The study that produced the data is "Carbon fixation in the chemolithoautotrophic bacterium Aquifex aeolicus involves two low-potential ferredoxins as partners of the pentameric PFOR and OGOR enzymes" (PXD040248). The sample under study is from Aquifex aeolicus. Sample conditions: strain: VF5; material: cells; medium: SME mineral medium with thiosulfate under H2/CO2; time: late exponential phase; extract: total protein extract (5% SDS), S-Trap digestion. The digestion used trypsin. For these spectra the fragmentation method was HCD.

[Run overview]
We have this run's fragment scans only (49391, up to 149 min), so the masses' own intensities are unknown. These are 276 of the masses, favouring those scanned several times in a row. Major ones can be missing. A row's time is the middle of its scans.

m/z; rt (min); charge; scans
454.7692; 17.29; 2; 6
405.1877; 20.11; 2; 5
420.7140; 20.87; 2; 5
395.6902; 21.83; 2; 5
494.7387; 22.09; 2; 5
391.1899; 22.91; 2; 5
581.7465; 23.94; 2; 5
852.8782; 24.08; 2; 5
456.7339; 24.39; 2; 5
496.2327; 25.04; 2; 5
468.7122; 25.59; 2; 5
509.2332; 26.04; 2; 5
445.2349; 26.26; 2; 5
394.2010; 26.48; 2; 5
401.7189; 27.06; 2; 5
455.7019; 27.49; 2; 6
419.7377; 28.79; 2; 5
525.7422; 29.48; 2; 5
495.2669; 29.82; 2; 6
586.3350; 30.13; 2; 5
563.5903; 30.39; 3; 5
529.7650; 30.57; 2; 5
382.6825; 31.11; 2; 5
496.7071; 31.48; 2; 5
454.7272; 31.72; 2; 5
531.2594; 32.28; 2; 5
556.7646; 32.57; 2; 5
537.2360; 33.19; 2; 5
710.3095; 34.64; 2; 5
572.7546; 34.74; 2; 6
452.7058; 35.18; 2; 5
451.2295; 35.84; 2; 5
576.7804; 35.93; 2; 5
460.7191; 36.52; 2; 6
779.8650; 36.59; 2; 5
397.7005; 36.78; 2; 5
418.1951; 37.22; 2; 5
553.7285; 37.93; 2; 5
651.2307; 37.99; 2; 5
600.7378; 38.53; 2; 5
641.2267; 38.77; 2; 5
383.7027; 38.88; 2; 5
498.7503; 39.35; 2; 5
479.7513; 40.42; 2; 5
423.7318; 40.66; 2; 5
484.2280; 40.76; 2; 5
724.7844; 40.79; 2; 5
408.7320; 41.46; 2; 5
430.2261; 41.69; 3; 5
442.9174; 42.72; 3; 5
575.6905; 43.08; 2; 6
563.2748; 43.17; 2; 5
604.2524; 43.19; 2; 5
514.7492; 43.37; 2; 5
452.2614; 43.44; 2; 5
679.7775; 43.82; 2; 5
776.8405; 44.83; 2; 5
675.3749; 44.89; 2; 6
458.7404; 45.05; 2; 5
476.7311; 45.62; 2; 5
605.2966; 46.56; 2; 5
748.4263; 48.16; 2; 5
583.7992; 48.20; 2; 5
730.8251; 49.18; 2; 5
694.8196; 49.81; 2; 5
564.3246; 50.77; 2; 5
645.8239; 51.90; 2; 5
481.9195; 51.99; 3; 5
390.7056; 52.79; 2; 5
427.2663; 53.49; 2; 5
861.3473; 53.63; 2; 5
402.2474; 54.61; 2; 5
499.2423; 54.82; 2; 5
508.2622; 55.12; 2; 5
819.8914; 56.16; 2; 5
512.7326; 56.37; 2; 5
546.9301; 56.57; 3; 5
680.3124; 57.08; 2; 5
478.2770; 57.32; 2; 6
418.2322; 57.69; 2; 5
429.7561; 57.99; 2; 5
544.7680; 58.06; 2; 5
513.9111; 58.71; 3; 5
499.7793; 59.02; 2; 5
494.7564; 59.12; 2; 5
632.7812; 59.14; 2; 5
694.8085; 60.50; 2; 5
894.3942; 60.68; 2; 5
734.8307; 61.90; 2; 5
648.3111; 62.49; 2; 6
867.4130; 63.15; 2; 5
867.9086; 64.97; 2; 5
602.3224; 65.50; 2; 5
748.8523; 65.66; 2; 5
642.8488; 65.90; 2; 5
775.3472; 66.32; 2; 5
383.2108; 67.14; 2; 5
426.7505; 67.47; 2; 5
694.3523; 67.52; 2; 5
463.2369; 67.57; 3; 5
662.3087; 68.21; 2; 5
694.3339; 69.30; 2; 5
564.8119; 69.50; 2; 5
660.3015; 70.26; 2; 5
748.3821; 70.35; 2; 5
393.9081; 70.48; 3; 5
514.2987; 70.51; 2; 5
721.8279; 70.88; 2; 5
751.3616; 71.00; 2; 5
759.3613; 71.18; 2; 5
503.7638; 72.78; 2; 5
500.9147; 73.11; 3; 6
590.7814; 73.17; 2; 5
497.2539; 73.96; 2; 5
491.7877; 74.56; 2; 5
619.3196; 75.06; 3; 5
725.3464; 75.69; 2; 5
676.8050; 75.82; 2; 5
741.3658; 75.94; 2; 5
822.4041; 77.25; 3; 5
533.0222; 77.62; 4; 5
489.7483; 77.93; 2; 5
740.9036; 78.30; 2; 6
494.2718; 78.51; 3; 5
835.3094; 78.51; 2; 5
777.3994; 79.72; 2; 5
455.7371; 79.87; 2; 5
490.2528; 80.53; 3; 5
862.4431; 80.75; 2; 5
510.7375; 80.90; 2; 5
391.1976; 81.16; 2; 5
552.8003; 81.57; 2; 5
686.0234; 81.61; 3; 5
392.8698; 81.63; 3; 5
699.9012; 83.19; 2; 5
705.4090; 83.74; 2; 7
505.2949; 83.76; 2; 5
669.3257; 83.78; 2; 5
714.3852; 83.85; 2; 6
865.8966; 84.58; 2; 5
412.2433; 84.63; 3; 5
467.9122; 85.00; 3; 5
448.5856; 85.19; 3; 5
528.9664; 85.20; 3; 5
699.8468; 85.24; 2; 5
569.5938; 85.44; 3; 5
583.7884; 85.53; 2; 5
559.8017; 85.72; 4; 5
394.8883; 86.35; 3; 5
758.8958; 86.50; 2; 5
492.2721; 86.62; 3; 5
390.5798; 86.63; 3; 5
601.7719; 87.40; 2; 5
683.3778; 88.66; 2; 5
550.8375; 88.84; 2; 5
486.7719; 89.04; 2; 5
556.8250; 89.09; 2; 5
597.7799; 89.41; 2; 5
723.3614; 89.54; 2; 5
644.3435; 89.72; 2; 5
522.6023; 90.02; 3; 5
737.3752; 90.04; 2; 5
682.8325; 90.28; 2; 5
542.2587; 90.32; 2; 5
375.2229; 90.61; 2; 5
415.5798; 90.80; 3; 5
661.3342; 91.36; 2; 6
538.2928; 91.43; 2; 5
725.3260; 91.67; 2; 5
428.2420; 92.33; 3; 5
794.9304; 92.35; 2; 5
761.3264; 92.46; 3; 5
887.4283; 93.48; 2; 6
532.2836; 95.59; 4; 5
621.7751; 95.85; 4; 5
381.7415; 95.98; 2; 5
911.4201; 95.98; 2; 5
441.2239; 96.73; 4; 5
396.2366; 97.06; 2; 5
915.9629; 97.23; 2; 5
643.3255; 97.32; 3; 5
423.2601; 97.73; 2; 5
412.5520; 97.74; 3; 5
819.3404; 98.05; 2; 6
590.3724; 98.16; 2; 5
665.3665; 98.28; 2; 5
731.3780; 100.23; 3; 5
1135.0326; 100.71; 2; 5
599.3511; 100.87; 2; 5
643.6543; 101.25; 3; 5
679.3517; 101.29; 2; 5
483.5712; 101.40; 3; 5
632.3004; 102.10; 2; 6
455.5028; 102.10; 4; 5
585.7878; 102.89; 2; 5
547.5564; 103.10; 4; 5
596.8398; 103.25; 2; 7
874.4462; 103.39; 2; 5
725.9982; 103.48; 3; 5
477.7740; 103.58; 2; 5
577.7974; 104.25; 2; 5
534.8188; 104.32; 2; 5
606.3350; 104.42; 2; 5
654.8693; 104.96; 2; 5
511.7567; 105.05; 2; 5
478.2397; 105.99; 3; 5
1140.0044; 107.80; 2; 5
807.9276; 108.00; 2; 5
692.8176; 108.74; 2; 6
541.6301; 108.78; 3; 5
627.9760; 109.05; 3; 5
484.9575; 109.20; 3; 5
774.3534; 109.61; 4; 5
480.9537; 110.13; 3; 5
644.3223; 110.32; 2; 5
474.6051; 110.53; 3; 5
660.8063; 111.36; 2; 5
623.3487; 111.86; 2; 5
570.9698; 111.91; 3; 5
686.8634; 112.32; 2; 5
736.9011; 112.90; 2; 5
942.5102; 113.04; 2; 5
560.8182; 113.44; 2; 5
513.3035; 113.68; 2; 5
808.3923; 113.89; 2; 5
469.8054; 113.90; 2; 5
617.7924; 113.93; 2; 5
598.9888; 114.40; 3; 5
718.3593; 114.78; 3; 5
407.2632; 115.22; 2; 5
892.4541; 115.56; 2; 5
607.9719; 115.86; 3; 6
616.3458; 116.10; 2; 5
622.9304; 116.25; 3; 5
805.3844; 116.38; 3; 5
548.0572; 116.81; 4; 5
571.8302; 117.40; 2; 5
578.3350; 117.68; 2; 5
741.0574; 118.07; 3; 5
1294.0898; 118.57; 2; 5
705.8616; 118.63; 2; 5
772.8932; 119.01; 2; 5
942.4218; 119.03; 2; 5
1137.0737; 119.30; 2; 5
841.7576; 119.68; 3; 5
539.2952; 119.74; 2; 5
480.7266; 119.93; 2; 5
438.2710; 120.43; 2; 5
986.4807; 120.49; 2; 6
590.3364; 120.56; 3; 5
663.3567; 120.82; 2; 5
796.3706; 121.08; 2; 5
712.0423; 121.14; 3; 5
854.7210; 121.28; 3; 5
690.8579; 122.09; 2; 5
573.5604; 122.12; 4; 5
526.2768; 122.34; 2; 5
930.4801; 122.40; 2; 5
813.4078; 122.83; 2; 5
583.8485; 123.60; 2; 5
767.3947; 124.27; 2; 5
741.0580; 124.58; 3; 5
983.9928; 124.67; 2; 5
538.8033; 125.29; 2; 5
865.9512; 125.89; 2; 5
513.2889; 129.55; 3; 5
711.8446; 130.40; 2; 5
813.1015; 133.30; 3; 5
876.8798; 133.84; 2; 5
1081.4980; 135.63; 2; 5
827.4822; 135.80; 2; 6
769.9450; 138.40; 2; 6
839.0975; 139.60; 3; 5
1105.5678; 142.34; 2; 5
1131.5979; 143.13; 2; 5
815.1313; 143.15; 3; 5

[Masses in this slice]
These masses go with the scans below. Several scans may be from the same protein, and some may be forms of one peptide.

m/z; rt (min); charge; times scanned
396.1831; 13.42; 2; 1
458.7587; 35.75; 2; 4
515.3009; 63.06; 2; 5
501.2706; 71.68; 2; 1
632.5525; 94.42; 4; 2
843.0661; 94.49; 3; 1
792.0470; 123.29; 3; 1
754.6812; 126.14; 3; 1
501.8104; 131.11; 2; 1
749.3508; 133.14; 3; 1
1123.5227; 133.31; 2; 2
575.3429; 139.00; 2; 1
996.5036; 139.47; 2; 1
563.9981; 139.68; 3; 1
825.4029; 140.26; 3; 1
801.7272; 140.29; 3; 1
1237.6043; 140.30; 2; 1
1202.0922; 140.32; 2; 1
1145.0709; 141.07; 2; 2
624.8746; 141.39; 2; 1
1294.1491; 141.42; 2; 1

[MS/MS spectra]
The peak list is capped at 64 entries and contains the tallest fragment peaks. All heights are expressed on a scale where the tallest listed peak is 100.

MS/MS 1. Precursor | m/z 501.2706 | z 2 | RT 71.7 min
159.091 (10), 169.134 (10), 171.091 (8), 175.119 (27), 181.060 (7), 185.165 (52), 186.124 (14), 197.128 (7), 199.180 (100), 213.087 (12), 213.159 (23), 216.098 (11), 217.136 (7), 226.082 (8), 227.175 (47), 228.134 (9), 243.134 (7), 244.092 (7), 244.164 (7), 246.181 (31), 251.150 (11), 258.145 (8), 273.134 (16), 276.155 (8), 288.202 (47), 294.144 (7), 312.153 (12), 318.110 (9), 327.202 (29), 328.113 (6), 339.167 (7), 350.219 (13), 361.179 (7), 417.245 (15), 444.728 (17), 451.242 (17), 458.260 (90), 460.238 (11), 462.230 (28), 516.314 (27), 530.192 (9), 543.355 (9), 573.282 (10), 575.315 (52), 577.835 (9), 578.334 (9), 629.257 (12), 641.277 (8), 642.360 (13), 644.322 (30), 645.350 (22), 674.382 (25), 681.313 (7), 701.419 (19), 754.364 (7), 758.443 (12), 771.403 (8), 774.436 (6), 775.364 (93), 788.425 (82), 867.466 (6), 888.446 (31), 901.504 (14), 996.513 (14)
Explained peaks: a2 at 199.180, b2 at 227.175, y2 at 246.181, PDV internal at 312.153, MAD internal at 318.110, DPD internal at 328.113, y8++ at 444.728, y4 at 458.260, y5 at 573.282, y6 at 644.322, y7 at 775.364, y8 at 888.446
Likeliest peptide: ILMADPDVK
Confidence: 99%
Could also be: none in contention
From: Succinate--CoA ligase [ADP-forming] subunit beta (sucC, O67546)

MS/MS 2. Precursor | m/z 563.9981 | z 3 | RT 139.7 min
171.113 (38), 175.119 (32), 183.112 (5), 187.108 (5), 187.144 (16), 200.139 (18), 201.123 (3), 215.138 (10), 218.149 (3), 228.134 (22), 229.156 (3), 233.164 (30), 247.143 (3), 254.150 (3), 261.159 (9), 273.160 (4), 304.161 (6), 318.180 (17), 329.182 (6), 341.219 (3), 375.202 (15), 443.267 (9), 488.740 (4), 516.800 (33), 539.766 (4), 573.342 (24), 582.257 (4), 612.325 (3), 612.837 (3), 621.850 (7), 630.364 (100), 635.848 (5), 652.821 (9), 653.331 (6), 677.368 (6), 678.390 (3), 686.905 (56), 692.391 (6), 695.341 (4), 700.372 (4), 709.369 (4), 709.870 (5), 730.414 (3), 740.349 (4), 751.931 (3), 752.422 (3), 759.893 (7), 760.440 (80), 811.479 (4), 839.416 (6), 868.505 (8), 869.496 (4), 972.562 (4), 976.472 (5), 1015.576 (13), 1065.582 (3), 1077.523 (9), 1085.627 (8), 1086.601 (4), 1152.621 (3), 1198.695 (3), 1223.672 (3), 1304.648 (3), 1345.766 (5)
Explained peaks: b2 at 171.113, y1 at 175.119, FI-CO internal at 233.164, VF internal at 247.143, FI internal at 261.159, y4++ at 273.160, b3 at 318.180, FIN internal at 375.202, y8++ at 443.267, y9++ at 516.800, y10++ at 573.342, y11-NH3++ at 621.850, y11++ at 630.364, y12-NH3++ at 678.390, y12++ at 686.905, y13-NH3++ at 751.931, y13++ at 760.440, y7-NH3 at 811.479, y8-NH3 at 868.505
Likeliest peptide: AVFINIFGGILRVDR
Confidence: 99%
Could also be: none in contention
From: Succinate--CoA ligase [ADP-forming] subunit beta (sucC, O67546)
Another precursor seems to contribute: GLGLEASGALFHFFVK, 3+, precursor 564.98. Ions: b3 at 228.134, b4 at 341.219, y9 at 1065.582, y10 at 1152.621

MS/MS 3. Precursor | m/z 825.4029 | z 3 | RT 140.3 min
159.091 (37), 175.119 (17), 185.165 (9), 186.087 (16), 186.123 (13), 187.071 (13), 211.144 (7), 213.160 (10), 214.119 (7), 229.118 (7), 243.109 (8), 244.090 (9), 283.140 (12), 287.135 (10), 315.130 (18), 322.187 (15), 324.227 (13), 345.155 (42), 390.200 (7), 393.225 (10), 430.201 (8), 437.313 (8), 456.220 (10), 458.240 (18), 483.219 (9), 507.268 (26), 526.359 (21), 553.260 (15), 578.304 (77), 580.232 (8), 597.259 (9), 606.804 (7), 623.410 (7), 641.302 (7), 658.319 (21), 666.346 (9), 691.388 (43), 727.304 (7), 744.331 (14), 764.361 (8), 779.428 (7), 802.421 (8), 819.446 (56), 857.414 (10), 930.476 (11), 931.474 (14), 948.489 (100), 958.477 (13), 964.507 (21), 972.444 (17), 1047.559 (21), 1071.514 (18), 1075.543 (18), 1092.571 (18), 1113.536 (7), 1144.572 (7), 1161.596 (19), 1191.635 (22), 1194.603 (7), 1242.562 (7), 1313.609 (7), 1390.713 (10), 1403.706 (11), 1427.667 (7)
Explained peaks: y1 at 175.119, b3 at 186.087, NV-CO internal at 186.123, GE internal at 187.071, NV internal at 214.119, LD internal at 229.118, GAN internal at 243.109, PAN internal at 283.140, a4 at 287.135, b4 at 315.130, y2 at 322.187, y3 at 393.225, b6 at 483.219, y4 at 507.268, y5 at 578.304, b7-NH3 at 580.232, b7 at 597.259, PANFLD internal at 658.319, y6 at 691.388, b8-NH3 at 727.304, b8 at 744.331, y7-NH3 at 802.421, y7 at 819.446, b9 at 857.414, y8-H2O at 930.476, y8 at 948.489, b10 at 972.444, y9 at 1047.559, b11 at 1071.514, y10-NH3 at 1144.572, y10 at 1161.596, b15 at 1313.609, y14 at 1403.706, b16 at 1427.667
Likeliest peptide: AGGEPANFLDVGGGANVEQIANAFR
Confidence: 99%
Could also be: none in contention
From: Succinate--CoA ligase [ADP-forming] subunit beta (sucC, O67546)

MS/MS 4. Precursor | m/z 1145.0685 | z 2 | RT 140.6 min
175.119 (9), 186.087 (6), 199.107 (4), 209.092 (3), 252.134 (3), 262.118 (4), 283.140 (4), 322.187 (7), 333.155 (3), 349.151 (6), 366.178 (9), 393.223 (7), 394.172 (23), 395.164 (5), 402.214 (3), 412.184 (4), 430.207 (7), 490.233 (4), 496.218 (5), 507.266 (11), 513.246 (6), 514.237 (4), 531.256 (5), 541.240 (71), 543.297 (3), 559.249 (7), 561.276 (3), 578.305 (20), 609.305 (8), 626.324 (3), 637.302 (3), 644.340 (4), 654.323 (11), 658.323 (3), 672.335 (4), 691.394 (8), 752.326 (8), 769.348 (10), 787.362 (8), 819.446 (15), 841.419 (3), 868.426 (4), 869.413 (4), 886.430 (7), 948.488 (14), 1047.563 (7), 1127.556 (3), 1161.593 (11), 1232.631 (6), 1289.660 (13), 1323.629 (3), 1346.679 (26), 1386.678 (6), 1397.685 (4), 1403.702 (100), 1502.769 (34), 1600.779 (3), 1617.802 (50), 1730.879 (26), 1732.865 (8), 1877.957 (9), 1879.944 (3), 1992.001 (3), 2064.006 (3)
Against scan 3, this peptide measures about 185.06 Da lighter. The peaks in common include scan 3's y4, y5, y6, y7, y8, y9, y10 and y14. Moved by the same mass: that scan's b7 to 412.184 (b4 here), b9 to 672.335 (b6 here), b10 to 787.362 (b7 here), b11 to 886.430 (b8 here).
Explained peaks: y1 at 175.119, AN internal at 186.087, a2 at 199.107, b2-H2O at 209.092, NF internal at 262.118, PAN internal at 283.140, y2 at 322.187, ANF internal at 333.155, y3 at 393.223, b4-H2O at 394.172, b4 at 412.184, PANF internal at 430.207, NFLD internal at 490.233, y4 at 507.266, a5 at 531.256, b5-H2O at 541.240, b5 at 559.249, y5-NH3 at 561.276, y5 at 578.305, a6 at 644.340, b6-H2O at 654.323, PANFLD internal at 658.323, b6 at 672.335, y6 at 691.394, b7-H2O at 769.348, b7 at 787.362, y7 at 819.446, b8-H2O at 868.426, b8 at 886.430, y8 at 948.488, y9 at 1047.563, y10 at 1161.593, y11 at 1232.631, y12 at 1289.660, b14-H2O at 1323.629, y13 at 1346.679, y14-NH3 at 1386.678, y14 at 1403.702, y15 at 1502.769, y16-NH3 at 1600.779, y16 at 1617.802, y17 at 1730.879, y18 at 1877.957, y19 at 1992.001
Likeliest peptide: EPANFLDVGGGANVEQIANAFR
Confidence: 99%
Could also be: none in contention
From: Succinate--CoA ligase [ADP-forming] subunit beta (sucC, O67546)

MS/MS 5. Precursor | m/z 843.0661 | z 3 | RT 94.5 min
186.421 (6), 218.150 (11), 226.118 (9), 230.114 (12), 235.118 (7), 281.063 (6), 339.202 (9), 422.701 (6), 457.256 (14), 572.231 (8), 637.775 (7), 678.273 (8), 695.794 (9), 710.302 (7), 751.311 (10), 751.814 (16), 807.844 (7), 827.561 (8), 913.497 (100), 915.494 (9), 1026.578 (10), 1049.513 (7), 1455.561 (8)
Explained peaks: y2 at 218.150, PQ internal at 226.118, TQ internal at 230.114, QLP internal at 339.202, y8++ at 457.256, b9++ at 572.231, b11-H2O++ at 678.273, b12++ at 751.311, b12++ isotope at 751.814, b13++ at 807.844, y8 at 913.497, y9 at 1026.578
Likeliest peptide: HKDLEEM(+15.99)EDETQLPQLEVEAK
Confidence: 60%
Could also be: none in contention
From: Succinate--CoA ligase [ADP-forming] subunit beta (sucC, O67546), if the peptide is right

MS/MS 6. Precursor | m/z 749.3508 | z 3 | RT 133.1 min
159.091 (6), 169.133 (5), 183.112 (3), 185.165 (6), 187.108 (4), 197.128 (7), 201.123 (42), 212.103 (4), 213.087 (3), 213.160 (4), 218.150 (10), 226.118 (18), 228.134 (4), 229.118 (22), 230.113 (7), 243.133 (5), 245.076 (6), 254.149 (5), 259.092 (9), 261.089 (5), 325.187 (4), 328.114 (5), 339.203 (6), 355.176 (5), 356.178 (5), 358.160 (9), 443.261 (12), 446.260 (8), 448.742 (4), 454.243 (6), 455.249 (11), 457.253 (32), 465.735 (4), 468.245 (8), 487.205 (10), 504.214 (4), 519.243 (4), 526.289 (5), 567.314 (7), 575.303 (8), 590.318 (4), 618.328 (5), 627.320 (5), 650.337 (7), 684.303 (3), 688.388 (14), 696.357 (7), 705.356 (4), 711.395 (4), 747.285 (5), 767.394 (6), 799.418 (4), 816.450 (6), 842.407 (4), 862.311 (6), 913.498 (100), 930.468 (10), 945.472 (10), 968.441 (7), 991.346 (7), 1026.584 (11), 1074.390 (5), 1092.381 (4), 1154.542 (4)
Explained peaks: a2 at 201.123, TQ-H2O internal at 212.103, y2 at 218.150, PQ internal at 226.118, b2 at 229.118, TQ internal at 230.113, LE internal at 243.133, ED internal at 245.076, EE internal at 259.092, EM internal at 261.089, QLP internal at 339.203, b3 at 358.160, y4 at 446.260, y8-NH3++ at 448.742, y8++ at 457.253, PQLE internal at 468.245, b4 at 487.205, PQLEV internal at 567.314, y5 at 575.303, y6 at 688.388, PQLEVE internal at 696.357, b6 at 747.285, y7-NH3 at 799.418, y7 at 816.450, b7 at 862.311, y8 at 913.498, b8 at 991.346, y9 at 1026.584, b9-H2O at 1074.390
Likeliest peptide: DLEEMEDETQLPQLEVEAK
Confidence: 99%
Could also be: none in contention
From: Succinate--CoA ligase [ADP-forming] subunit beta (sucC, O67546)

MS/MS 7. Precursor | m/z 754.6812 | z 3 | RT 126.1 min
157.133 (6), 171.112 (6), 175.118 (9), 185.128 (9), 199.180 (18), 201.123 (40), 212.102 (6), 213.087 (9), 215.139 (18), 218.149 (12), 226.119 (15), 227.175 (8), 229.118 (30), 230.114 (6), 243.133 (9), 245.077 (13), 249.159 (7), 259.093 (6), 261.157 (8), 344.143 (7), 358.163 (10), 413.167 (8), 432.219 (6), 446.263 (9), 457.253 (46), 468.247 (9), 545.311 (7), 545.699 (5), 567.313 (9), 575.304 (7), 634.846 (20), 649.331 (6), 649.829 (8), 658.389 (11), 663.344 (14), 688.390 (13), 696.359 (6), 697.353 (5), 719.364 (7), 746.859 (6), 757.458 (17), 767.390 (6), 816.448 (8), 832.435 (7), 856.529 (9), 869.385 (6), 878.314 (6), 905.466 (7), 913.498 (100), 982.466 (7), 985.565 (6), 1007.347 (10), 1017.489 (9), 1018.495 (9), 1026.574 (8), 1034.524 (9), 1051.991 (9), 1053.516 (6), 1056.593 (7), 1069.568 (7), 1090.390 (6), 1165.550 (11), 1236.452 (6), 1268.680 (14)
Against scan 6, this peptide measures about 15.99 Da heavier. The peaks in common include that scan's y2, y4, y5, y6, y7, y8, y8++ and y9. Moved by the same mass: scan 6's b7 to 878.314, b8 to 1007.347.
Explained peaks: a2 at 201.123, TQ-H2O internal at 212.102, LE-CO internal at 215.139, y2 at 218.149, PQ internal at 226.119, b2 at 229.118, TQ internal at 230.114, LE internal at 243.133, ED internal at 245.077, EE internal at 259.093, b3 at 358.163, y4 at 446.263, y8++ at 457.253, PQLE internal at 468.247, PQLEV internal at 567.313, y5 at 575.304, y6 at 688.390, PQLEVE internal at 696.359, y7 at 816.448, b7 at 878.314, y8 at 913.498, b8 at 1007.347, y9 at 1026.574, b9-H2O at 1090.390, b10 at 1236.452
Likeliest peptide: DLEEM(+15.99)EDETQLPQLEVEAK
Confidence: 99%
Could also be: none in contention
From: Succinate--CoA ligase [ADP-forming] subunit beta (sucC, O67546)

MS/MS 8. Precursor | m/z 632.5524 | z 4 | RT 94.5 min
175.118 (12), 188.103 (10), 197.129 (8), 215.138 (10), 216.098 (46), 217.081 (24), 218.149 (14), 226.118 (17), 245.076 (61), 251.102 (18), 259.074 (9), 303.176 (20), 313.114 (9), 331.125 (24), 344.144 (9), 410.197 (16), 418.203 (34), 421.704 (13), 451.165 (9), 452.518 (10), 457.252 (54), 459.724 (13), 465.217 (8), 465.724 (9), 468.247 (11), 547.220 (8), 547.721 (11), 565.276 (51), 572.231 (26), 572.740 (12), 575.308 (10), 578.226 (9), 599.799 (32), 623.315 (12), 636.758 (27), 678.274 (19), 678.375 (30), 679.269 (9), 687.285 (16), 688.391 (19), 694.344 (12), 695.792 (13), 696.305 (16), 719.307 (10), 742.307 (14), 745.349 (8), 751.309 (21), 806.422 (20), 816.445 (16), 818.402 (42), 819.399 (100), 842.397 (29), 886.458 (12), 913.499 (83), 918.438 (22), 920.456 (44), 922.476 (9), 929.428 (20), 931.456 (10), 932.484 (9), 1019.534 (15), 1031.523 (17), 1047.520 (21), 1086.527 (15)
Against scan 7, the neutral mass is about 265.16 Da heavier. Shared peaks include scan 7's y2, y5, y6, y7, y8 and y8++. Shifted by that mass: scan 7's b3 to 623.315 (b5 here).
Explained peaks: y2 at 218.149, y8++ at 457.252, PQLE internal at 468.247, b9++ at 572.231, y5 at 575.308, b5 at 623.315, b10++ at 636.758, b11-H2O++ at 678.274, b11++ at 687.285, y6 at 688.391, b12-H2O++ at 742.307, b12++ at 751.309, y7 at 816.445, y8 at 913.499
Likeliest peptide: HKDLEEM(+15.99)EDETQLPQLEVEAK
Confidence: 99%
Could also be: none in contention
From: Succinate--CoA ligase [ADP-forming] subunit beta (sucC, O67546)

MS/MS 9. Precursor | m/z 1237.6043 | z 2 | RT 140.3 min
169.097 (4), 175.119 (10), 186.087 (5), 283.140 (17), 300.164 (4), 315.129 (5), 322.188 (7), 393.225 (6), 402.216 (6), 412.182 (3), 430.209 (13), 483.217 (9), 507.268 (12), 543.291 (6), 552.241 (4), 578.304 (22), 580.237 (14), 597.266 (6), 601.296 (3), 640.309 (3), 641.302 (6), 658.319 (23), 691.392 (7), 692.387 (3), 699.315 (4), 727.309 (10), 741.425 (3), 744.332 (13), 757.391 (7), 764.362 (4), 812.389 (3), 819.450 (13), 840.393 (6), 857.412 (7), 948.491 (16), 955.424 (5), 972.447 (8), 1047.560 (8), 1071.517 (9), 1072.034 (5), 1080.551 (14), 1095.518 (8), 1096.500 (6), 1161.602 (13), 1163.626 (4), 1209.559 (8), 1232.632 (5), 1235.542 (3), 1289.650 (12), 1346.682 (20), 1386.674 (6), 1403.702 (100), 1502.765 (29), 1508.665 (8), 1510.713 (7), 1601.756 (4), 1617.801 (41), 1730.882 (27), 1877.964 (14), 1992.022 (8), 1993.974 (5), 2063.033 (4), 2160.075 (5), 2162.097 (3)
The same neutral mass as scan 3, in a different charge state and at about the same time. Recurring here: scan 3's y4, y5, y6, y7, y8, y9, y10 and y14.
Explained peaks: PA internal at 169.097, y1 at 175.119, b3 at 186.087, PAN internal at 283.140, b4 at 315.129, y2 at 322.188, y3 at 393.225, b5 at 412.182, PANF internal at 430.209, b6 at 483.217, y4 at 507.268, PANFL internal at 543.291, y5 at 578.304, b7-NH3 at 580.237, b7 at 597.266, PANFLD internal at 658.319, y6 at 691.392, b8-NH3 at 727.309, b8 at 744.332, y7 at 819.450, b9-NH3 at 840.393, b9 at 857.412, y8 at 948.491, b10-NH3 at 955.424, b10 at 972.447, y9 at 1047.560, b11 at 1071.517, y21-NH3++ at 1072.034, y21++ at 1080.551, y10 at 1161.602, y11 at 1232.632, y12 at 1289.650, y13 at 1346.682, y14-NH3 at 1386.674, y14 at 1403.702, y15 at 1502.765, y16 at 1617.801, y17 at 1730.882, y18 at 1877.964, y19 at 1992.022, y20 at 2063.033, y21 at 2160.075
Likeliest peptide: AGGEPANFLDVGGGANVEQIANAFR
Confidence: 99%
Could also be: none in contention
From: Succinate--CoA ligase [ADP-forming] subunit beta (sucC, O67546)

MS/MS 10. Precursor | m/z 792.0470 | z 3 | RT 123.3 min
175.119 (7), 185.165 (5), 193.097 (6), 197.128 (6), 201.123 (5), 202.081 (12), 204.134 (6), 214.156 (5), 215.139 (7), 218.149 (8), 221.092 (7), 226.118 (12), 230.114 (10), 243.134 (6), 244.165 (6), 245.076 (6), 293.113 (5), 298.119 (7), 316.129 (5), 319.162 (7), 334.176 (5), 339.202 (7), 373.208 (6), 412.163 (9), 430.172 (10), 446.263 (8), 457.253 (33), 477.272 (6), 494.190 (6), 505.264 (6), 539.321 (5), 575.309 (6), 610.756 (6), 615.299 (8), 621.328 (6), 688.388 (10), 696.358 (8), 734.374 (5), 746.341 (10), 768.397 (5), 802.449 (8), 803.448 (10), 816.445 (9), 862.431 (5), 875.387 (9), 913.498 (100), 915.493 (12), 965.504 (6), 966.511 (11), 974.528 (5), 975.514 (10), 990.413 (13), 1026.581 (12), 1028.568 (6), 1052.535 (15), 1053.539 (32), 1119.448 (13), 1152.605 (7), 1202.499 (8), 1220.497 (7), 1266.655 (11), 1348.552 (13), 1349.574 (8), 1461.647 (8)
Compared with scan 6, the neutral mass is about 128.09 Da heavier. Recurring here: scan 6's y2, y4, y5, y6, y7, y8, y8++ and y9. Shifted by that mass: that scan's b4 to 615.299 (b5 here), b6 to 875.387 (b7 here), b7 to 990.413 (b8 here), b8 to 1119.448 (b9 here).
Explained peaks: y2-NH3 at 201.123, LE-CO internal at 215.139, y2 at 218.149, b2-H2O at 226.118, TQ internal at 230.114, LE internal at 243.134, ED internal at 245.076, b3-H2O at 339.202, y4 at 446.263, y8++ at 457.253, y5 at 575.309, b10++ at 610.756, b5 at 615.299, y6 at 688.388, PQLEVE internal at 696.358, b6 at 746.341, y7 at 816.445, b7 at 875.387, y8 at 913.498, b8 at 990.413, y9 at 1026.581, b9 at 1119.448, b10-H2O at 1202.499, b10 at 1220.497, b11 at 1348.552, b12 at 1461.647
Likeliest peptide: KDLEEMEDETQLPQLEVEAK
Confidence: 99%
Could also be: none in contention
From: Succinate--CoA ligase [ADP-forming] subunit beta (sucC, O67546)

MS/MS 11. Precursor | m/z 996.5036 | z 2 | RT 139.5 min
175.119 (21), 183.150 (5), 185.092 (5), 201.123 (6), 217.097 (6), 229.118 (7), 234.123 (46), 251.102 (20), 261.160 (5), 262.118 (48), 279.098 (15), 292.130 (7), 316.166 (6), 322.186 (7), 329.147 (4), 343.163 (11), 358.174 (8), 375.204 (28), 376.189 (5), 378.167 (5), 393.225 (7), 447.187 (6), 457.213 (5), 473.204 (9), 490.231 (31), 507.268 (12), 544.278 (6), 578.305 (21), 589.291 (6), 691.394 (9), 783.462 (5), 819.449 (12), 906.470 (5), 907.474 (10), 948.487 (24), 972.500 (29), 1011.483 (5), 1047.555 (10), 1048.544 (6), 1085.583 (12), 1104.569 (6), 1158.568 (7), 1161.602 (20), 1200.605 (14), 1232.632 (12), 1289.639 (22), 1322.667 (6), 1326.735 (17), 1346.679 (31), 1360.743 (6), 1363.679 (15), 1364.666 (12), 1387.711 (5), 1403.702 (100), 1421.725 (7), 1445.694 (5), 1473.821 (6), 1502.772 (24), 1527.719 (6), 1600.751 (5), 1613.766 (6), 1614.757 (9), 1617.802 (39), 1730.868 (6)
Against scan 4, this peptide measures about 297.13 Da lighter. Shared peaks include that scan's y10, y11, y12, y13, y14, y15, y16 and y17. Moved by the same mass: scan 4's b5 to 262.118 (b2 here), b6 to 375.204 (b3 here), b7 to 490.231 (b4 here), b8 to 589.291 (b5 here).
Explained peaks: y1 at 175.119, LD-CO internal at 201.123, LD internal at 229.118, a2 at 234.123, FL internal at 261.160, b2 at 262.118, y2 at 322.186, DVGG internal at 329.147, NVE internal at 343.163, b3-NH3 at 358.174, b3 at 375.204, FLD internal at 376.189, y3 at 393.225, b4-NH3 at 473.204, b4 at 490.231, y4 at 507.268, y5 at 578.305, b5 at 589.291, y6 at 691.394, y7 at 819.449, y8 at 948.487, y9 at 1047.555, y10 at 1161.602, y11 at 1232.632, y12 at 1289.639, y13 at 1346.679, y14 at 1403.702, y15 at 1502.772, y16-NH3 at 1600.751, y16 at 1617.802, y17 at 1730.868
Likeliest peptide: NFLDVGGGANVEQIANAFR
Confidence: 99%
Could also be: none in contention
From: Succinate--CoA ligase [ADP-forming] subunit beta (sucC, O67546)

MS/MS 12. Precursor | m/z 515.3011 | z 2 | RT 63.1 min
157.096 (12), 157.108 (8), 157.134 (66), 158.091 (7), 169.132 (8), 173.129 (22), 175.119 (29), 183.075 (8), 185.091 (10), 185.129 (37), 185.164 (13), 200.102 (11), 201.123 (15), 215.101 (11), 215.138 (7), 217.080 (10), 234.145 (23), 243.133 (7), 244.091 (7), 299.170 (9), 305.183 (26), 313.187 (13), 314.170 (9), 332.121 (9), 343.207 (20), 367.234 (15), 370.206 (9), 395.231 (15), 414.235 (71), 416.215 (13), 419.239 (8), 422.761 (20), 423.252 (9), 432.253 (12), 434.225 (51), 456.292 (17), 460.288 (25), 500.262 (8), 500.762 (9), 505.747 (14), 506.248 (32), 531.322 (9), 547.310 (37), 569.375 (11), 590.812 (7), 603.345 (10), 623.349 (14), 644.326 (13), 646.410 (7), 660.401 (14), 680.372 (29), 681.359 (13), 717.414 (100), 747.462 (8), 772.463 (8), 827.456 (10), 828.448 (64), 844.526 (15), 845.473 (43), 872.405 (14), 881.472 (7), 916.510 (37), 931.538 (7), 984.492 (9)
Explained peaks: a2 at 157.134, b2 at 185.129, AQ internal at 200.102, IE-CO internal at 215.138, y2 at 234.145, IE internal at 243.133, QGL internal at 299.170, y3 at 305.183, b3 at 313.187, IEA internal at 314.170, b4 at 370.206, y8-H2O++ at 414.235, y4-H2O at 416.215, y4 at 434.225, y5 at 547.310, y7 at 717.414, y8-H2O at 827.456, y8-NH3 at 828.448, y8 at 845.473, y9 at 916.510
Likeliest peptide: LAQGLIEASK
Confidence: 99%
Could also be: none in contention
From: Succinate--CoA ligase [ADP-forming] subunit beta (sucC, O67546)

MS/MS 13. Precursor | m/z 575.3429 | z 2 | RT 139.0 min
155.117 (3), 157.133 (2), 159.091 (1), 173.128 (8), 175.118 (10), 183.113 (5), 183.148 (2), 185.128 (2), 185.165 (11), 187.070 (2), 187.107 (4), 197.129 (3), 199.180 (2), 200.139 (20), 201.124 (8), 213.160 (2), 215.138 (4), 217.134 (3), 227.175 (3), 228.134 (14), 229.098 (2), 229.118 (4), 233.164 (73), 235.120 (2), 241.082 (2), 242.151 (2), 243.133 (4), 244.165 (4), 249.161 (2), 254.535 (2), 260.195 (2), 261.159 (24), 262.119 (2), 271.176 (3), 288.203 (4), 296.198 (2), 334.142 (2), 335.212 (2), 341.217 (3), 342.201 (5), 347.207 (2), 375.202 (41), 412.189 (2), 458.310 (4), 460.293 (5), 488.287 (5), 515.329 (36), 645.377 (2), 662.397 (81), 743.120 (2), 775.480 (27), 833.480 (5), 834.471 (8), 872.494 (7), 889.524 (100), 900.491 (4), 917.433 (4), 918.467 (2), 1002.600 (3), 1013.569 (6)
Explained peaks: y1 at 175.118, IL-CO internal at 199.180, IN-CO internal at 200.139, IL internal at 227.175, IN internal at 228.134, a2 at 233.164, b2 at 261.159, FGG internal at 262.119, y2-NH3 at 271.176, y2 at 288.203, INI internal at 341.217, a3 at 347.207, b3 at 375.202, y4 at 458.310, a4 at 460.293, b4 at 488.287, y5 at 515.329, y6-NH3 at 645.377, y6 at 662.397, y7 at 775.480, y8-NH3 at 872.494, y8 at 889.524, y9 at 1002.600
Likeliest peptide: FINIFGGILR
Confidence: 99%
Could also be: none in contention
From: Succinate--CoA ligase [ADP-forming] subunit beta (sucC, O67546)

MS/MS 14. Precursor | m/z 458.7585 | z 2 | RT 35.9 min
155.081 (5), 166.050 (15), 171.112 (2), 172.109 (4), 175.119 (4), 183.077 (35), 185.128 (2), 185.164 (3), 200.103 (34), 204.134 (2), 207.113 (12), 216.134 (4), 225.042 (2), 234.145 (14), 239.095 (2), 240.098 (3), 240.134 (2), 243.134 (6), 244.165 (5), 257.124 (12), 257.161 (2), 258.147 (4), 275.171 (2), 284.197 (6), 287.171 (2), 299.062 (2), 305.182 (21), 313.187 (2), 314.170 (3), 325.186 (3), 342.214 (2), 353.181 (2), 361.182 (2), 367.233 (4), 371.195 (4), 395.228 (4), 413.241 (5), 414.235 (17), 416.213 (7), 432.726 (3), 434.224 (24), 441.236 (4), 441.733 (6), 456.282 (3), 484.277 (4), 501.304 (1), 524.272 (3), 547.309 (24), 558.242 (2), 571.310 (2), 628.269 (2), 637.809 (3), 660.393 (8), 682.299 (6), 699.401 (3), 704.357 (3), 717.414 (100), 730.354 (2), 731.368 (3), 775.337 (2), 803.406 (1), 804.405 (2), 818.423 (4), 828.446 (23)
Against scan 12, the neutral mass is about 113.09 Da lighter. The peaks in common include scan 12's y2, y3, y4, y5 and y7. Shifted by that mass: that scan's b3 to 200.103 (b2 here), b4 to 257.124 (b3 here).
Explained peaks: GL internal at 171.112, a2 at 172.109, b2-NH3 at 183.077, b2 at 200.103, y2-H2O at 216.134, y2 at 234.145, b3-NH3 at 240.098, IE internal at 243.134, b3 at 257.124, GLI internal at 284.197, y3-H2O at 287.171, y3 at 305.182, IEA internal at 314.170, b4-NH3 at 353.181, GLIE internal at 413.241, y8-H2O++ at 414.235, y4-H2O at 416.213, y4 at 434.224, y5 at 547.309, y6 at 660.393, y7-H2O at 699.401, y7 at 717.414, y8-NH3 at 828.446
Likeliest peptide: AQGLIEASK
Confidence: 99%
Could also be: none in contention
From: Succinate--CoA ligase [ADP-forming] subunit beta (sucC, O67546)

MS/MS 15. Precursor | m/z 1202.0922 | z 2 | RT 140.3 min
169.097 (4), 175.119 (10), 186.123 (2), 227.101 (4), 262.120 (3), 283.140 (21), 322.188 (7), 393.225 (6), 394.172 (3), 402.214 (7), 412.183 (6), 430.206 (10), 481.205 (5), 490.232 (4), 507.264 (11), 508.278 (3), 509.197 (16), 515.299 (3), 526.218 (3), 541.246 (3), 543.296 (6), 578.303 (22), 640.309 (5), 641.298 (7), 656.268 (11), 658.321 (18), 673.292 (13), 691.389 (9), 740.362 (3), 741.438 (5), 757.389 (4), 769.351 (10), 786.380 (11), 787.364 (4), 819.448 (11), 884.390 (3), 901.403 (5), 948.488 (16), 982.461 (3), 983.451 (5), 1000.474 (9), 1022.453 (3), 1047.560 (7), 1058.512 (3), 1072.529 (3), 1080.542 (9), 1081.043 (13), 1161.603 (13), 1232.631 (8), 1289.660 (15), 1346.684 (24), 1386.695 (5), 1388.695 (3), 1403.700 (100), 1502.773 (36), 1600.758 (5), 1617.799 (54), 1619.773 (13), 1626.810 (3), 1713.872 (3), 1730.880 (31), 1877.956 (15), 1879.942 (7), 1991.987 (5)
Compared with scan 3, this peptide measures about 71.02 Da lighter. Shared peaks include that scan's y4, y5, y6, y7, y8, y9, y10 and y14. Moved by the same mass: scan 3's b9 to 786.380 (b8 here), b11 to 1000.474 (b10 here).
Explained peaks: PA internal at 169.097, y1 at 175.119, EP internal at 227.101, NF internal at 262.120, PAN internal at 283.140, y2 at 322.188, y3 at 393.225, b5-H2O at 394.172, b5 at 412.183, PANF internal at 430.206, NFLD internal at 490.232, y4 at 507.264, b6-NH3 at 509.197, PANFL internal at 543.296, y5 at 578.303, b7-NH3 at 656.268, PANFLD internal at 658.321, b7 at 673.292, y6 at 691.389, b8-NH3 at 769.351, b8 at 786.380, y7 at 819.448, b9 at 901.403, y8 at 948.488, b10-H2O at 982.461, b10-NH3 at 983.451, b10 at 1000.474, y9 at 1047.560, y21++ at 1080.542, y21++ isotope at 1081.043, y10 at 1161.603, y11 at 1232.631, y12 at 1289.660, y13 at 1346.684, y14 at 1403.700, y15 at 1502.773, y16-NH3 at 1600.758, y16 at 1617.799, y17-NH3 at 1713.872, y17 at 1730.880, y18 at 1877.956, y19 at 1991.987
Likeliest peptide: GGEPANFLDVGGGANVEQIANAFR
Confidence: 99%
Could also be: none in contention
From: Succinate--CoA ligase [ADP-forming] subunit beta (sucC, O67546)

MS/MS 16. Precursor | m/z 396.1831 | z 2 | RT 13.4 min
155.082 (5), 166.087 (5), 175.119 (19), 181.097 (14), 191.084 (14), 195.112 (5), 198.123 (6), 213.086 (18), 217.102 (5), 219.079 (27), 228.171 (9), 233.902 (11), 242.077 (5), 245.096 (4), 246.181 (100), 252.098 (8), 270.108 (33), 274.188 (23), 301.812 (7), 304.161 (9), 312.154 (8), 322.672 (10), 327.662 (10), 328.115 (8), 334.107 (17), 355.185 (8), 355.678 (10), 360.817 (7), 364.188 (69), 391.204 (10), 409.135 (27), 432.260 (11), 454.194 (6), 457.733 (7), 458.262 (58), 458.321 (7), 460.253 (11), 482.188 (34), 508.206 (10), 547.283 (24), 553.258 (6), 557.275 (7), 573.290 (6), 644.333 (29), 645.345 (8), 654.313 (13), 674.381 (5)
Against scan 1, this peptide measures about 210.17 Da lighter. Recurring here: scan 1's y2, y4, y5 and y6.
Explained peaks: b2-CH4SO at 155.082, a2 at 191.084, b2 at 219.079, y2-H2O at 228.171, y2 at 246.181, b3-CH4SO at 270.108, PDV internal at 312.154, y6++ at 322.672, DPD internal at 328.115, b3 at 334.107, prec-CH4SO++ at 364.188, y4 at 458.262, b5-CH4SO at 482.188, y5 at 573.290, y6 at 644.333
Likeliest peptide: M(+15.99)ADPDVK
Confidence: 95%
Could also be: none in contention
From: Succinate--CoA ligase [ADP-forming] subunit beta (sucC, O67546)

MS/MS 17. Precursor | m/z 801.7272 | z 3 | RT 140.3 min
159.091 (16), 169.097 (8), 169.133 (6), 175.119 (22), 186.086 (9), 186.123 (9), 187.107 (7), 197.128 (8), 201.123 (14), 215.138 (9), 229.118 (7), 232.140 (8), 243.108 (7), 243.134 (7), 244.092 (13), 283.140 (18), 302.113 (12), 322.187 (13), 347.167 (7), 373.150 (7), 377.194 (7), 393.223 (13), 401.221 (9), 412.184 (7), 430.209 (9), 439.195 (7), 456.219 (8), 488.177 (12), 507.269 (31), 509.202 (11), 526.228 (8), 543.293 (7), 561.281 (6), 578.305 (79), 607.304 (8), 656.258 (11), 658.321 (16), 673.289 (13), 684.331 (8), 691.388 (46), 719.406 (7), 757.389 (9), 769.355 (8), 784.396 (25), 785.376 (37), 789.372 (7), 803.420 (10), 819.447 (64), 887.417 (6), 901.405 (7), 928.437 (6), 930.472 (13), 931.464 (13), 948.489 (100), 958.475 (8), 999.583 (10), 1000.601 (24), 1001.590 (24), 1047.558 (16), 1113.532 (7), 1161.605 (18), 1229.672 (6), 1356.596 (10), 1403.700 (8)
Same neutral mass as scan 15, in a different charge state and at about the same time. The peaks in common include scan 15's y4, y5, y6, y7, y8, y9, y10 and y14.
Explained peaks: PA internal at 169.097, y1 at 175.119, AN internal at 186.086, LD-CO internal at 201.123, LD internal at 229.118, GAN internal at 243.108, b3 at 244.092, PAN internal at 283.140, y2 at 322.187, y3 at 393.223, b5 at 412.184, PANF internal at 430.209, y4 at 507.269, b6-NH3 at 509.202, b6 at 526.228, PANFL internal at 543.293, y5-NH3 at 561.281, y5 at 578.305, PANFLD internal at 658.321, b7 at 673.289, y6 at 691.388, b8-NH3 at 769.355, y7 at 819.447, b9 at 901.405, y8-H2O at 930.472, y8-NH3 at 931.464, y8 at 948.489, y9 at 1047.558, y10 at 1161.605, y14 at 1403.700
Likeliest peptide: GGEPANFLDVGGGANVEQIANAFR
Confidence: 99%
Could also be: none in contention
From: Succinate--CoA ligase [ADP-forming] subunit beta (sucC, O67546)

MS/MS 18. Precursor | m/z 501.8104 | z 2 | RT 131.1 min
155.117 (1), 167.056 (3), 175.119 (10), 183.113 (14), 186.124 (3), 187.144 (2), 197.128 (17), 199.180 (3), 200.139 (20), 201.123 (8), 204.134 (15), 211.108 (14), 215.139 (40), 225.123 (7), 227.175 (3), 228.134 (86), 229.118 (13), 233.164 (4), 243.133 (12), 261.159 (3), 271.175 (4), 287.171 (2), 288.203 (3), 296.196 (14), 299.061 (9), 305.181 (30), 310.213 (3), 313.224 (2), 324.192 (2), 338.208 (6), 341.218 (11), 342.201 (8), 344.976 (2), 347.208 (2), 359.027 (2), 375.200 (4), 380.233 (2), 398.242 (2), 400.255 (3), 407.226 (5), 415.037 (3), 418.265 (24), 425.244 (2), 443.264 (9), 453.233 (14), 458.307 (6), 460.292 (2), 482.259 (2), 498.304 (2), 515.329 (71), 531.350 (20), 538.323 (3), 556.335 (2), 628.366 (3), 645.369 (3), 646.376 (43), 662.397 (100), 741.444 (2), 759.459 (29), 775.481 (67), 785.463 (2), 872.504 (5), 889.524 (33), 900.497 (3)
Against scan 13, the neutral mass is about 147.06 Da lighter. Shared peaks include scan 13's y1, y2, y4, y5, y6, y7 and y8. Shifted by that mass: that scan's b3 to 228.134 (b2 here), b4 to 341.218 (b3 here).
Explained peaks: y1 at 175.119, IL-CO internal at 199.180, a2 at 200.139, b2-NH3 at 211.108, IL internal at 227.175, b2 at 228.134, IF-CO internal at 233.164, IF internal at 261.159, y2-NH3 at 271.175, y2 at 288.203, a3 at 313.224, b3-NH3 at 324.192, b3 at 341.218, NIF internal at 375.200, y4 at 458.307, y5-NH3 at 498.304, y5 at 515.329, y6-NH3 at 645.369, y6 at 662.397, y7 at 775.481, y8-NH3 at 872.504, y8 at 889.524
Likeliest peptide: INIFGGILR
Confidence: 99%
Could also be: none in contention
From: Succinate--CoA ligase [ADP-forming] subunit beta (sucC, O67546)

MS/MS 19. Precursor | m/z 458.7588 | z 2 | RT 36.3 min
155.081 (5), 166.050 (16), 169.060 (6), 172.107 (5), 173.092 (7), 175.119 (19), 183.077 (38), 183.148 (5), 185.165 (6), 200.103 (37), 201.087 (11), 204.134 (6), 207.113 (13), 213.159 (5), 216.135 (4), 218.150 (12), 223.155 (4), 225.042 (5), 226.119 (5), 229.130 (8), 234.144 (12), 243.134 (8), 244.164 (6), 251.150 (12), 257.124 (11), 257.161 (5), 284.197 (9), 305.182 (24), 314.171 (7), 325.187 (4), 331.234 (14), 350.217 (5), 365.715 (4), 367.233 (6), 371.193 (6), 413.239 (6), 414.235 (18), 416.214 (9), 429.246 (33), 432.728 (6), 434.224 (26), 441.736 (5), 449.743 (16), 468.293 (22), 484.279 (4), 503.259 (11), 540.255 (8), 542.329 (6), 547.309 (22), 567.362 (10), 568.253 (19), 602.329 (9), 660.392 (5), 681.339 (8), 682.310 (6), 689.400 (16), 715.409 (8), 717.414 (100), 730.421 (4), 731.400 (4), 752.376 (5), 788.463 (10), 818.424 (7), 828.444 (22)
The same precursor as scan 14 and at about the same time. Shared peaks include scan 14's b2, b3, y2, y3, y4, y5, y6 and y7.
Explained peaks: a2 at 172.107, EA-CO internal at 173.092, b2-NH3 at 183.077, b2 at 200.103, EA internal at 201.087, y2-H2O at 216.135, a3 at 229.130, y2 at 234.144, IE internal at 243.134, b3 at 257.124, GLI internal at 284.197, y3 at 305.182, IEA internal at 314.171, GLIE internal at 413.239, y8-H2O++ at 414.235, y4-H2O at 416.214, y4 at 434.224, y5 at 547.309, y6 at 660.392, y7 at 717.414, y8-NH3 at 828.444
Likeliest peptide: AQGLIEASK
Confidence: 99%
Could also be: none in contention
From: Succinate--CoA ligase [ADP-forming] subunit beta (sucC, O67546)

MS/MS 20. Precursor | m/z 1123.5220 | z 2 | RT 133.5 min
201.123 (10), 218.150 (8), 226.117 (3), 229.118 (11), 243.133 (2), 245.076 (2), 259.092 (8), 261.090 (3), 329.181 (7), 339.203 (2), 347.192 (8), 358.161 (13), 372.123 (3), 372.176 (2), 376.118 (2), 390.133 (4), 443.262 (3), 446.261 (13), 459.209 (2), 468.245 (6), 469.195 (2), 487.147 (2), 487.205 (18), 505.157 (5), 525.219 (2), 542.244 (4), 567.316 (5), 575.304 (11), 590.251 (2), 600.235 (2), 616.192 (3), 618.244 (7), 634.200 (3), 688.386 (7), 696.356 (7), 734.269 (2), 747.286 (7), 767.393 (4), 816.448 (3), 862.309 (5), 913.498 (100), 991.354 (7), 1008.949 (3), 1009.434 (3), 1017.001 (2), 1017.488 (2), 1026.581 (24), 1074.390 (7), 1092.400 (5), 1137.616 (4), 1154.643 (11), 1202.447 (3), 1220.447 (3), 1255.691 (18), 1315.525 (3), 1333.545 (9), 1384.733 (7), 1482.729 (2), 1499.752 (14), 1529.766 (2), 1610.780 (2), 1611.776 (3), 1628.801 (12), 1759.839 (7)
Same neutral mass as scan 6, at another charge and at about the same time. The peaks in common include that scan's b8, y2, y4, y5, y6, y7, y8 and y9.
Explained peaks: a2 at 201.123, y2 at 218.150, PQ internal at 226.117, b2 at 229.118, LE internal at 243.133, ED internal at 245.076, EE internal at 259.092, EM internal at 261.090, y3-H2O at 329.181, QLP internal at 339.203, y3 at 347.192, b3 at 358.161, EEM-H2O internal at 372.123, LEE internal at 372.176, MED internal at 376.118, EEM internal at 390.133, y4 at 446.261, a4 at 459.209, PQLE internal at 468.245, b4-H2O at 469.195, b4 at 487.205, EMED internal at 505.157, PQLEV internal at 567.316, y5 at 575.304, a5 at 590.251, b5-H2O at 600.235, b5 at 618.244, y6 at 688.386, PQLEVE internal at 696.356, b6 at 747.286, y7 at 816.448, b7 at 862.309, y8 at 913.498, b8 at 991.354, y9 at 1026.581, b9-H2O at 1074.390, b9 at 1092.400, y10-NH3 at 1137.616, y10 at 1154.643, b10-H2O at 1202.447, y11 at 1255.691, b11-H2O at 1315.525, b11 at 1333.545, y12 at 1384.733, y13-NH3 at 1482.729, y13 at 1499.752, y14-H2O at 1610.780, y14-NH3 at 1611.776, y14 at 1628.801, y15 at 1759.839
Likeliest peptide: DLEEMEDETQLPQLEVEAK
Confidence: 99%
Could also be: none in contention
From: Succinate--CoA ligase [ADP-forming] subunit beta (sucC, O67546)

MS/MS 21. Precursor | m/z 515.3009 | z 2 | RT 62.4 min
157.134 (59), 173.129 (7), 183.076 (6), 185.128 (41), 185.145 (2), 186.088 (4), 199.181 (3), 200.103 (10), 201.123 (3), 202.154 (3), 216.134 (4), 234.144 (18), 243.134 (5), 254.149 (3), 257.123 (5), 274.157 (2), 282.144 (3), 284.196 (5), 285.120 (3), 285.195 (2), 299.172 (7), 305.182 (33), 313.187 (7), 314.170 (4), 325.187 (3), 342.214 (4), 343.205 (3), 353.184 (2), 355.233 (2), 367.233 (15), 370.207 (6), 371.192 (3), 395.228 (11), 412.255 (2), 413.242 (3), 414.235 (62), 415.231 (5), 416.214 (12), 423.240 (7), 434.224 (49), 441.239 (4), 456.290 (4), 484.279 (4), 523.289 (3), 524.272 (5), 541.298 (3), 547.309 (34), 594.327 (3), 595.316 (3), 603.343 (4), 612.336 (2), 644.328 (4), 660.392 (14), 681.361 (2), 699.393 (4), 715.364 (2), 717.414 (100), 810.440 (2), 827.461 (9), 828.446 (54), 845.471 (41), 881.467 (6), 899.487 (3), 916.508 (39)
The same precursor as scan 12. Recurring here: scan 12's b4, y2, y3, y4, y5, y7, y8 and y9.
Explained peaks: a2 at 157.134, b2 at 185.128, QG internal at 186.088, AQ internal at 200.103, y2-H2O at 216.134, y2 at 234.144, IE internal at 243.134, AQG internal at 257.123, y5++ at 274.157, GLI internal at 284.196, a3 at 285.195, QGL internal at 299.172, y3 at 305.182, b3 at 313.187, IEA internal at 314.170, a4 at 342.214, b4-NH3 at 353.184, b4 at 370.207, QGLI internal at 412.255, GLIE internal at 413.242, y8-H2O++ at 414.235, y4-H2O at 416.214, y8++ at 423.240, y4 at 434.224, y5 at 547.309, y6 at 660.392, y7 at 717.414, y8-H2O at 827.461, y8-NH3 at 828.446, y8 at 845.471, y9-NH3 at 899.487, y9 at 916.508
Likeliest peptide: LAQGLIEASK
Confidence: 99%
Could also be: none in contention
From: Succinate--CoA ligase [ADP-forming] subunit beta (sucC, O67546)

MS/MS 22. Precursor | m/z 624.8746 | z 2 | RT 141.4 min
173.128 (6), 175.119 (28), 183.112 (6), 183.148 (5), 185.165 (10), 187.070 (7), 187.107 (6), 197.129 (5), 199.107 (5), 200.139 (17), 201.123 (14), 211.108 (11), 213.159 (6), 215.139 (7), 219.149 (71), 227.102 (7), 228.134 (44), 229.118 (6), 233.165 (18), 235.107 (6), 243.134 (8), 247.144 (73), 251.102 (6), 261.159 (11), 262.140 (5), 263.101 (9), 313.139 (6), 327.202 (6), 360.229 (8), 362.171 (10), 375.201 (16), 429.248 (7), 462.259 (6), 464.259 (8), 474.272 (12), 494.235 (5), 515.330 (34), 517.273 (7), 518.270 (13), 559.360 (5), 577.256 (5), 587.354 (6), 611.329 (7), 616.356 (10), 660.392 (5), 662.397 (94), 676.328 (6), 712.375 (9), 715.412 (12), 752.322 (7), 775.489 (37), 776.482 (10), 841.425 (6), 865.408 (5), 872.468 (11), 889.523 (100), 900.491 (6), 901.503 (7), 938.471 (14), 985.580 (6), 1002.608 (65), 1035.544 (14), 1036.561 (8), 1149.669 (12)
Relative to scan 13, this peptide measures about 99.06 Da heavier. Recurring here: scan 13's y1, y5, y6, y7, y8 and y9. Moved by the same mass: scan 13's b2 to 360.229 (b3 here), b3 to 474.272 (b4 here), b4 to 587.354 (b5 here).
Explained peaks: y1 at 175.119, IN-CO internal at 200.139, a2 at 219.149, IN internal at 228.134, FI-CO internal at 233.165, b2 at 247.144, FI internal at 261.159, b3 at 360.229, FIN internal at 375.201, b4 at 474.272, y5 at 515.330, a5 at 559.360, b5 at 587.354, y6 at 662.397, y7 at 775.489, y8 at 889.523, y9-NH3 at 985.580, y9 at 1002.608, y10 at 1149.669
Likeliest peptide: VFINIFGGILR
Confidence: 99%
Could also be: none in contention
From: Succinate--CoA ligase [ADP-forming] subunit beta (sucC, O67546)

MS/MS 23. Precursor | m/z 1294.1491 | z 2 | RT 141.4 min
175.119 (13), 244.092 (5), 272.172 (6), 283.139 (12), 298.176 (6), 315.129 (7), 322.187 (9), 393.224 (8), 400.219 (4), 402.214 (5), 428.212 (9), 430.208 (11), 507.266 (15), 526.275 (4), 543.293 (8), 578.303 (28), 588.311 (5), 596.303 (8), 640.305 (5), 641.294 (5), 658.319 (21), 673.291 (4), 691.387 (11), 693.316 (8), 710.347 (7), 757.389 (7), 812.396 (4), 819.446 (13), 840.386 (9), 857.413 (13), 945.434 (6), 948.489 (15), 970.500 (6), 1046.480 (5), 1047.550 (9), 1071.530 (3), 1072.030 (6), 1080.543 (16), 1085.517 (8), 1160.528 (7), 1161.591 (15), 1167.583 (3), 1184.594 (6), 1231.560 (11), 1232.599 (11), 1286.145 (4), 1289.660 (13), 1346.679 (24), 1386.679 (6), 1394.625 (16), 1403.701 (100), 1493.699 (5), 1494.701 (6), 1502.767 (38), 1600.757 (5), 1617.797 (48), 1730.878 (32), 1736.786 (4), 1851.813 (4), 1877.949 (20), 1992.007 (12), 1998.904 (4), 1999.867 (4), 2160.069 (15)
Compared with scan 9, the neutral mass is about 113.09 Da heavier. Recurring here: scan 9's y14, y15, y16, y17, y18, y19, y21 and y21++. Shifted by that mass: that scan's b4 to 428.212 (b5 here), b6 to 596.303 (b7 here), b7 to 710.347 (b8 here), b8 to 857.413 (b9 here), b9 to 970.500 (b10 here).
Explained peaks: y1 at 175.119, GGE internal at 244.092, PAN internal at 283.139, AGGE internal at 315.129, y2 at 322.187, y3 at 393.224, a5 at 400.219, b5 at 428.212, PANF internal at 430.208, y4 at 507.266, PANFL internal at 543.293, y5 at 578.303, b7 at 596.303, PANFLD internal at 658.319, y6 at 691.387, b8-NH3 at 693.316, b8 at 710.347, y7 at 819.446, b9-NH3 at 840.386, b9 at 857.413, y8 at 948.489, b10 at 970.500, y9 at 1047.550, y21-H2O++ at 1071.530, y21-NH3++ at 1072.030, y21++ at 1080.543, b11 at 1085.517, y10 at 1161.591, b12 at 1184.594, y12 at 1289.660, y13 at 1346.679, y14-NH3 at 1386.679, y14 at 1403.701, y15 at 1502.767, y16-NH3 at 1600.757, y16 at 1617.797, y17 at 1730.878, y18 at 1877.949, y19 at 1992.007, y21 at 2160.069
Likeliest peptide: LAGGEPANFLDVGGGANVEQIANAFR
Confidence: 99%
Could also be: none in contention
From: Succinate--CoA ligase [ADP-forming] subunit beta (sucC, O67546)
Another precursor seems to contribute: ITTIC(+57.02)FDNEVYANTGGQDSGATPR, 2+, precursor 1294.09. Ions: y2 at 272.172, y6 at 588.311, y10 at 945.434, y11 at 1046.480, y12 at 1160.528, y13 at 1231.560, y14 at 1394.625, y15 at 1493.699, y17 at 1736.786, y18 at 1851.813, b18 at 1999.867

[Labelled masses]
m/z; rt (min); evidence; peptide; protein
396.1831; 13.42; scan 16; M(+15.99)ADPDVK; sucC
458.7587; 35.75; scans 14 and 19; AQGLIEASK; sucC
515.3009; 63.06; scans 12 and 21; LAQGLIEASK; sucC
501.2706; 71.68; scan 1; ILMADPDVK; sucC
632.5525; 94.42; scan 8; HKDLEEM(+15.99)EDETQLPQLEVEAK; sucC
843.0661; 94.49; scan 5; HKDLEEM(+15.99)EDETQLPQLEVEAK (uncertain); sucC, if the peptide is right
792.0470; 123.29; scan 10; KDLEEMEDETQLPQLEVEAK; sucC
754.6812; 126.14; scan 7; DLEEM(+15.99)EDETQLPQLEVEAK; sucC
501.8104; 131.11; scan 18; INIFGGILR; sucC
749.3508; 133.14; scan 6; DLEEMEDETQLPQLEVEAK; sucC
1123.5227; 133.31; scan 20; DLEEMEDETQLPQLEVEAK; sucC
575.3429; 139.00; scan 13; FINIFGGILR; sucC
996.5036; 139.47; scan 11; NFLDVGGGANVEQIANAFR; sucC
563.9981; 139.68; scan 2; AVFINIFGGILRVDR; sucC
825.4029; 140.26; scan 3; AGGEPANFLDVGGGANVEQIANAFR; sucC
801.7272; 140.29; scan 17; GGEPANFLDVGGGANVEQIANAFR; sucC
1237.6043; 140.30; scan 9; AGGEPANFLDVGGGANVEQIANAFR; sucC
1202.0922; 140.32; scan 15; GGEPANFLDVGGGANVEQIANAFR; sucC
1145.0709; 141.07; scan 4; EPANFLDVGGGANVEQIANAFR; sucC
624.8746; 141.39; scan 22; VFINIFGGILR; sucC
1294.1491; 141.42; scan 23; LAGGEPANFLDVGGGANVEQIANAFR; sucC

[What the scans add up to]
- Scans 1, 2, 3, 4, 6, 7, 8, 9, 10, 11, 12, 13, 14, 15, 16, 17, 18, 19, 20, 21, 22 and 23: 16 peptides of Succinate--CoA ligase [ADP-forming] subunit beta (sucC, O67546). These scans cover residues 222-242 and 274-333 of its 385 residues. Scan 5 may belong here too.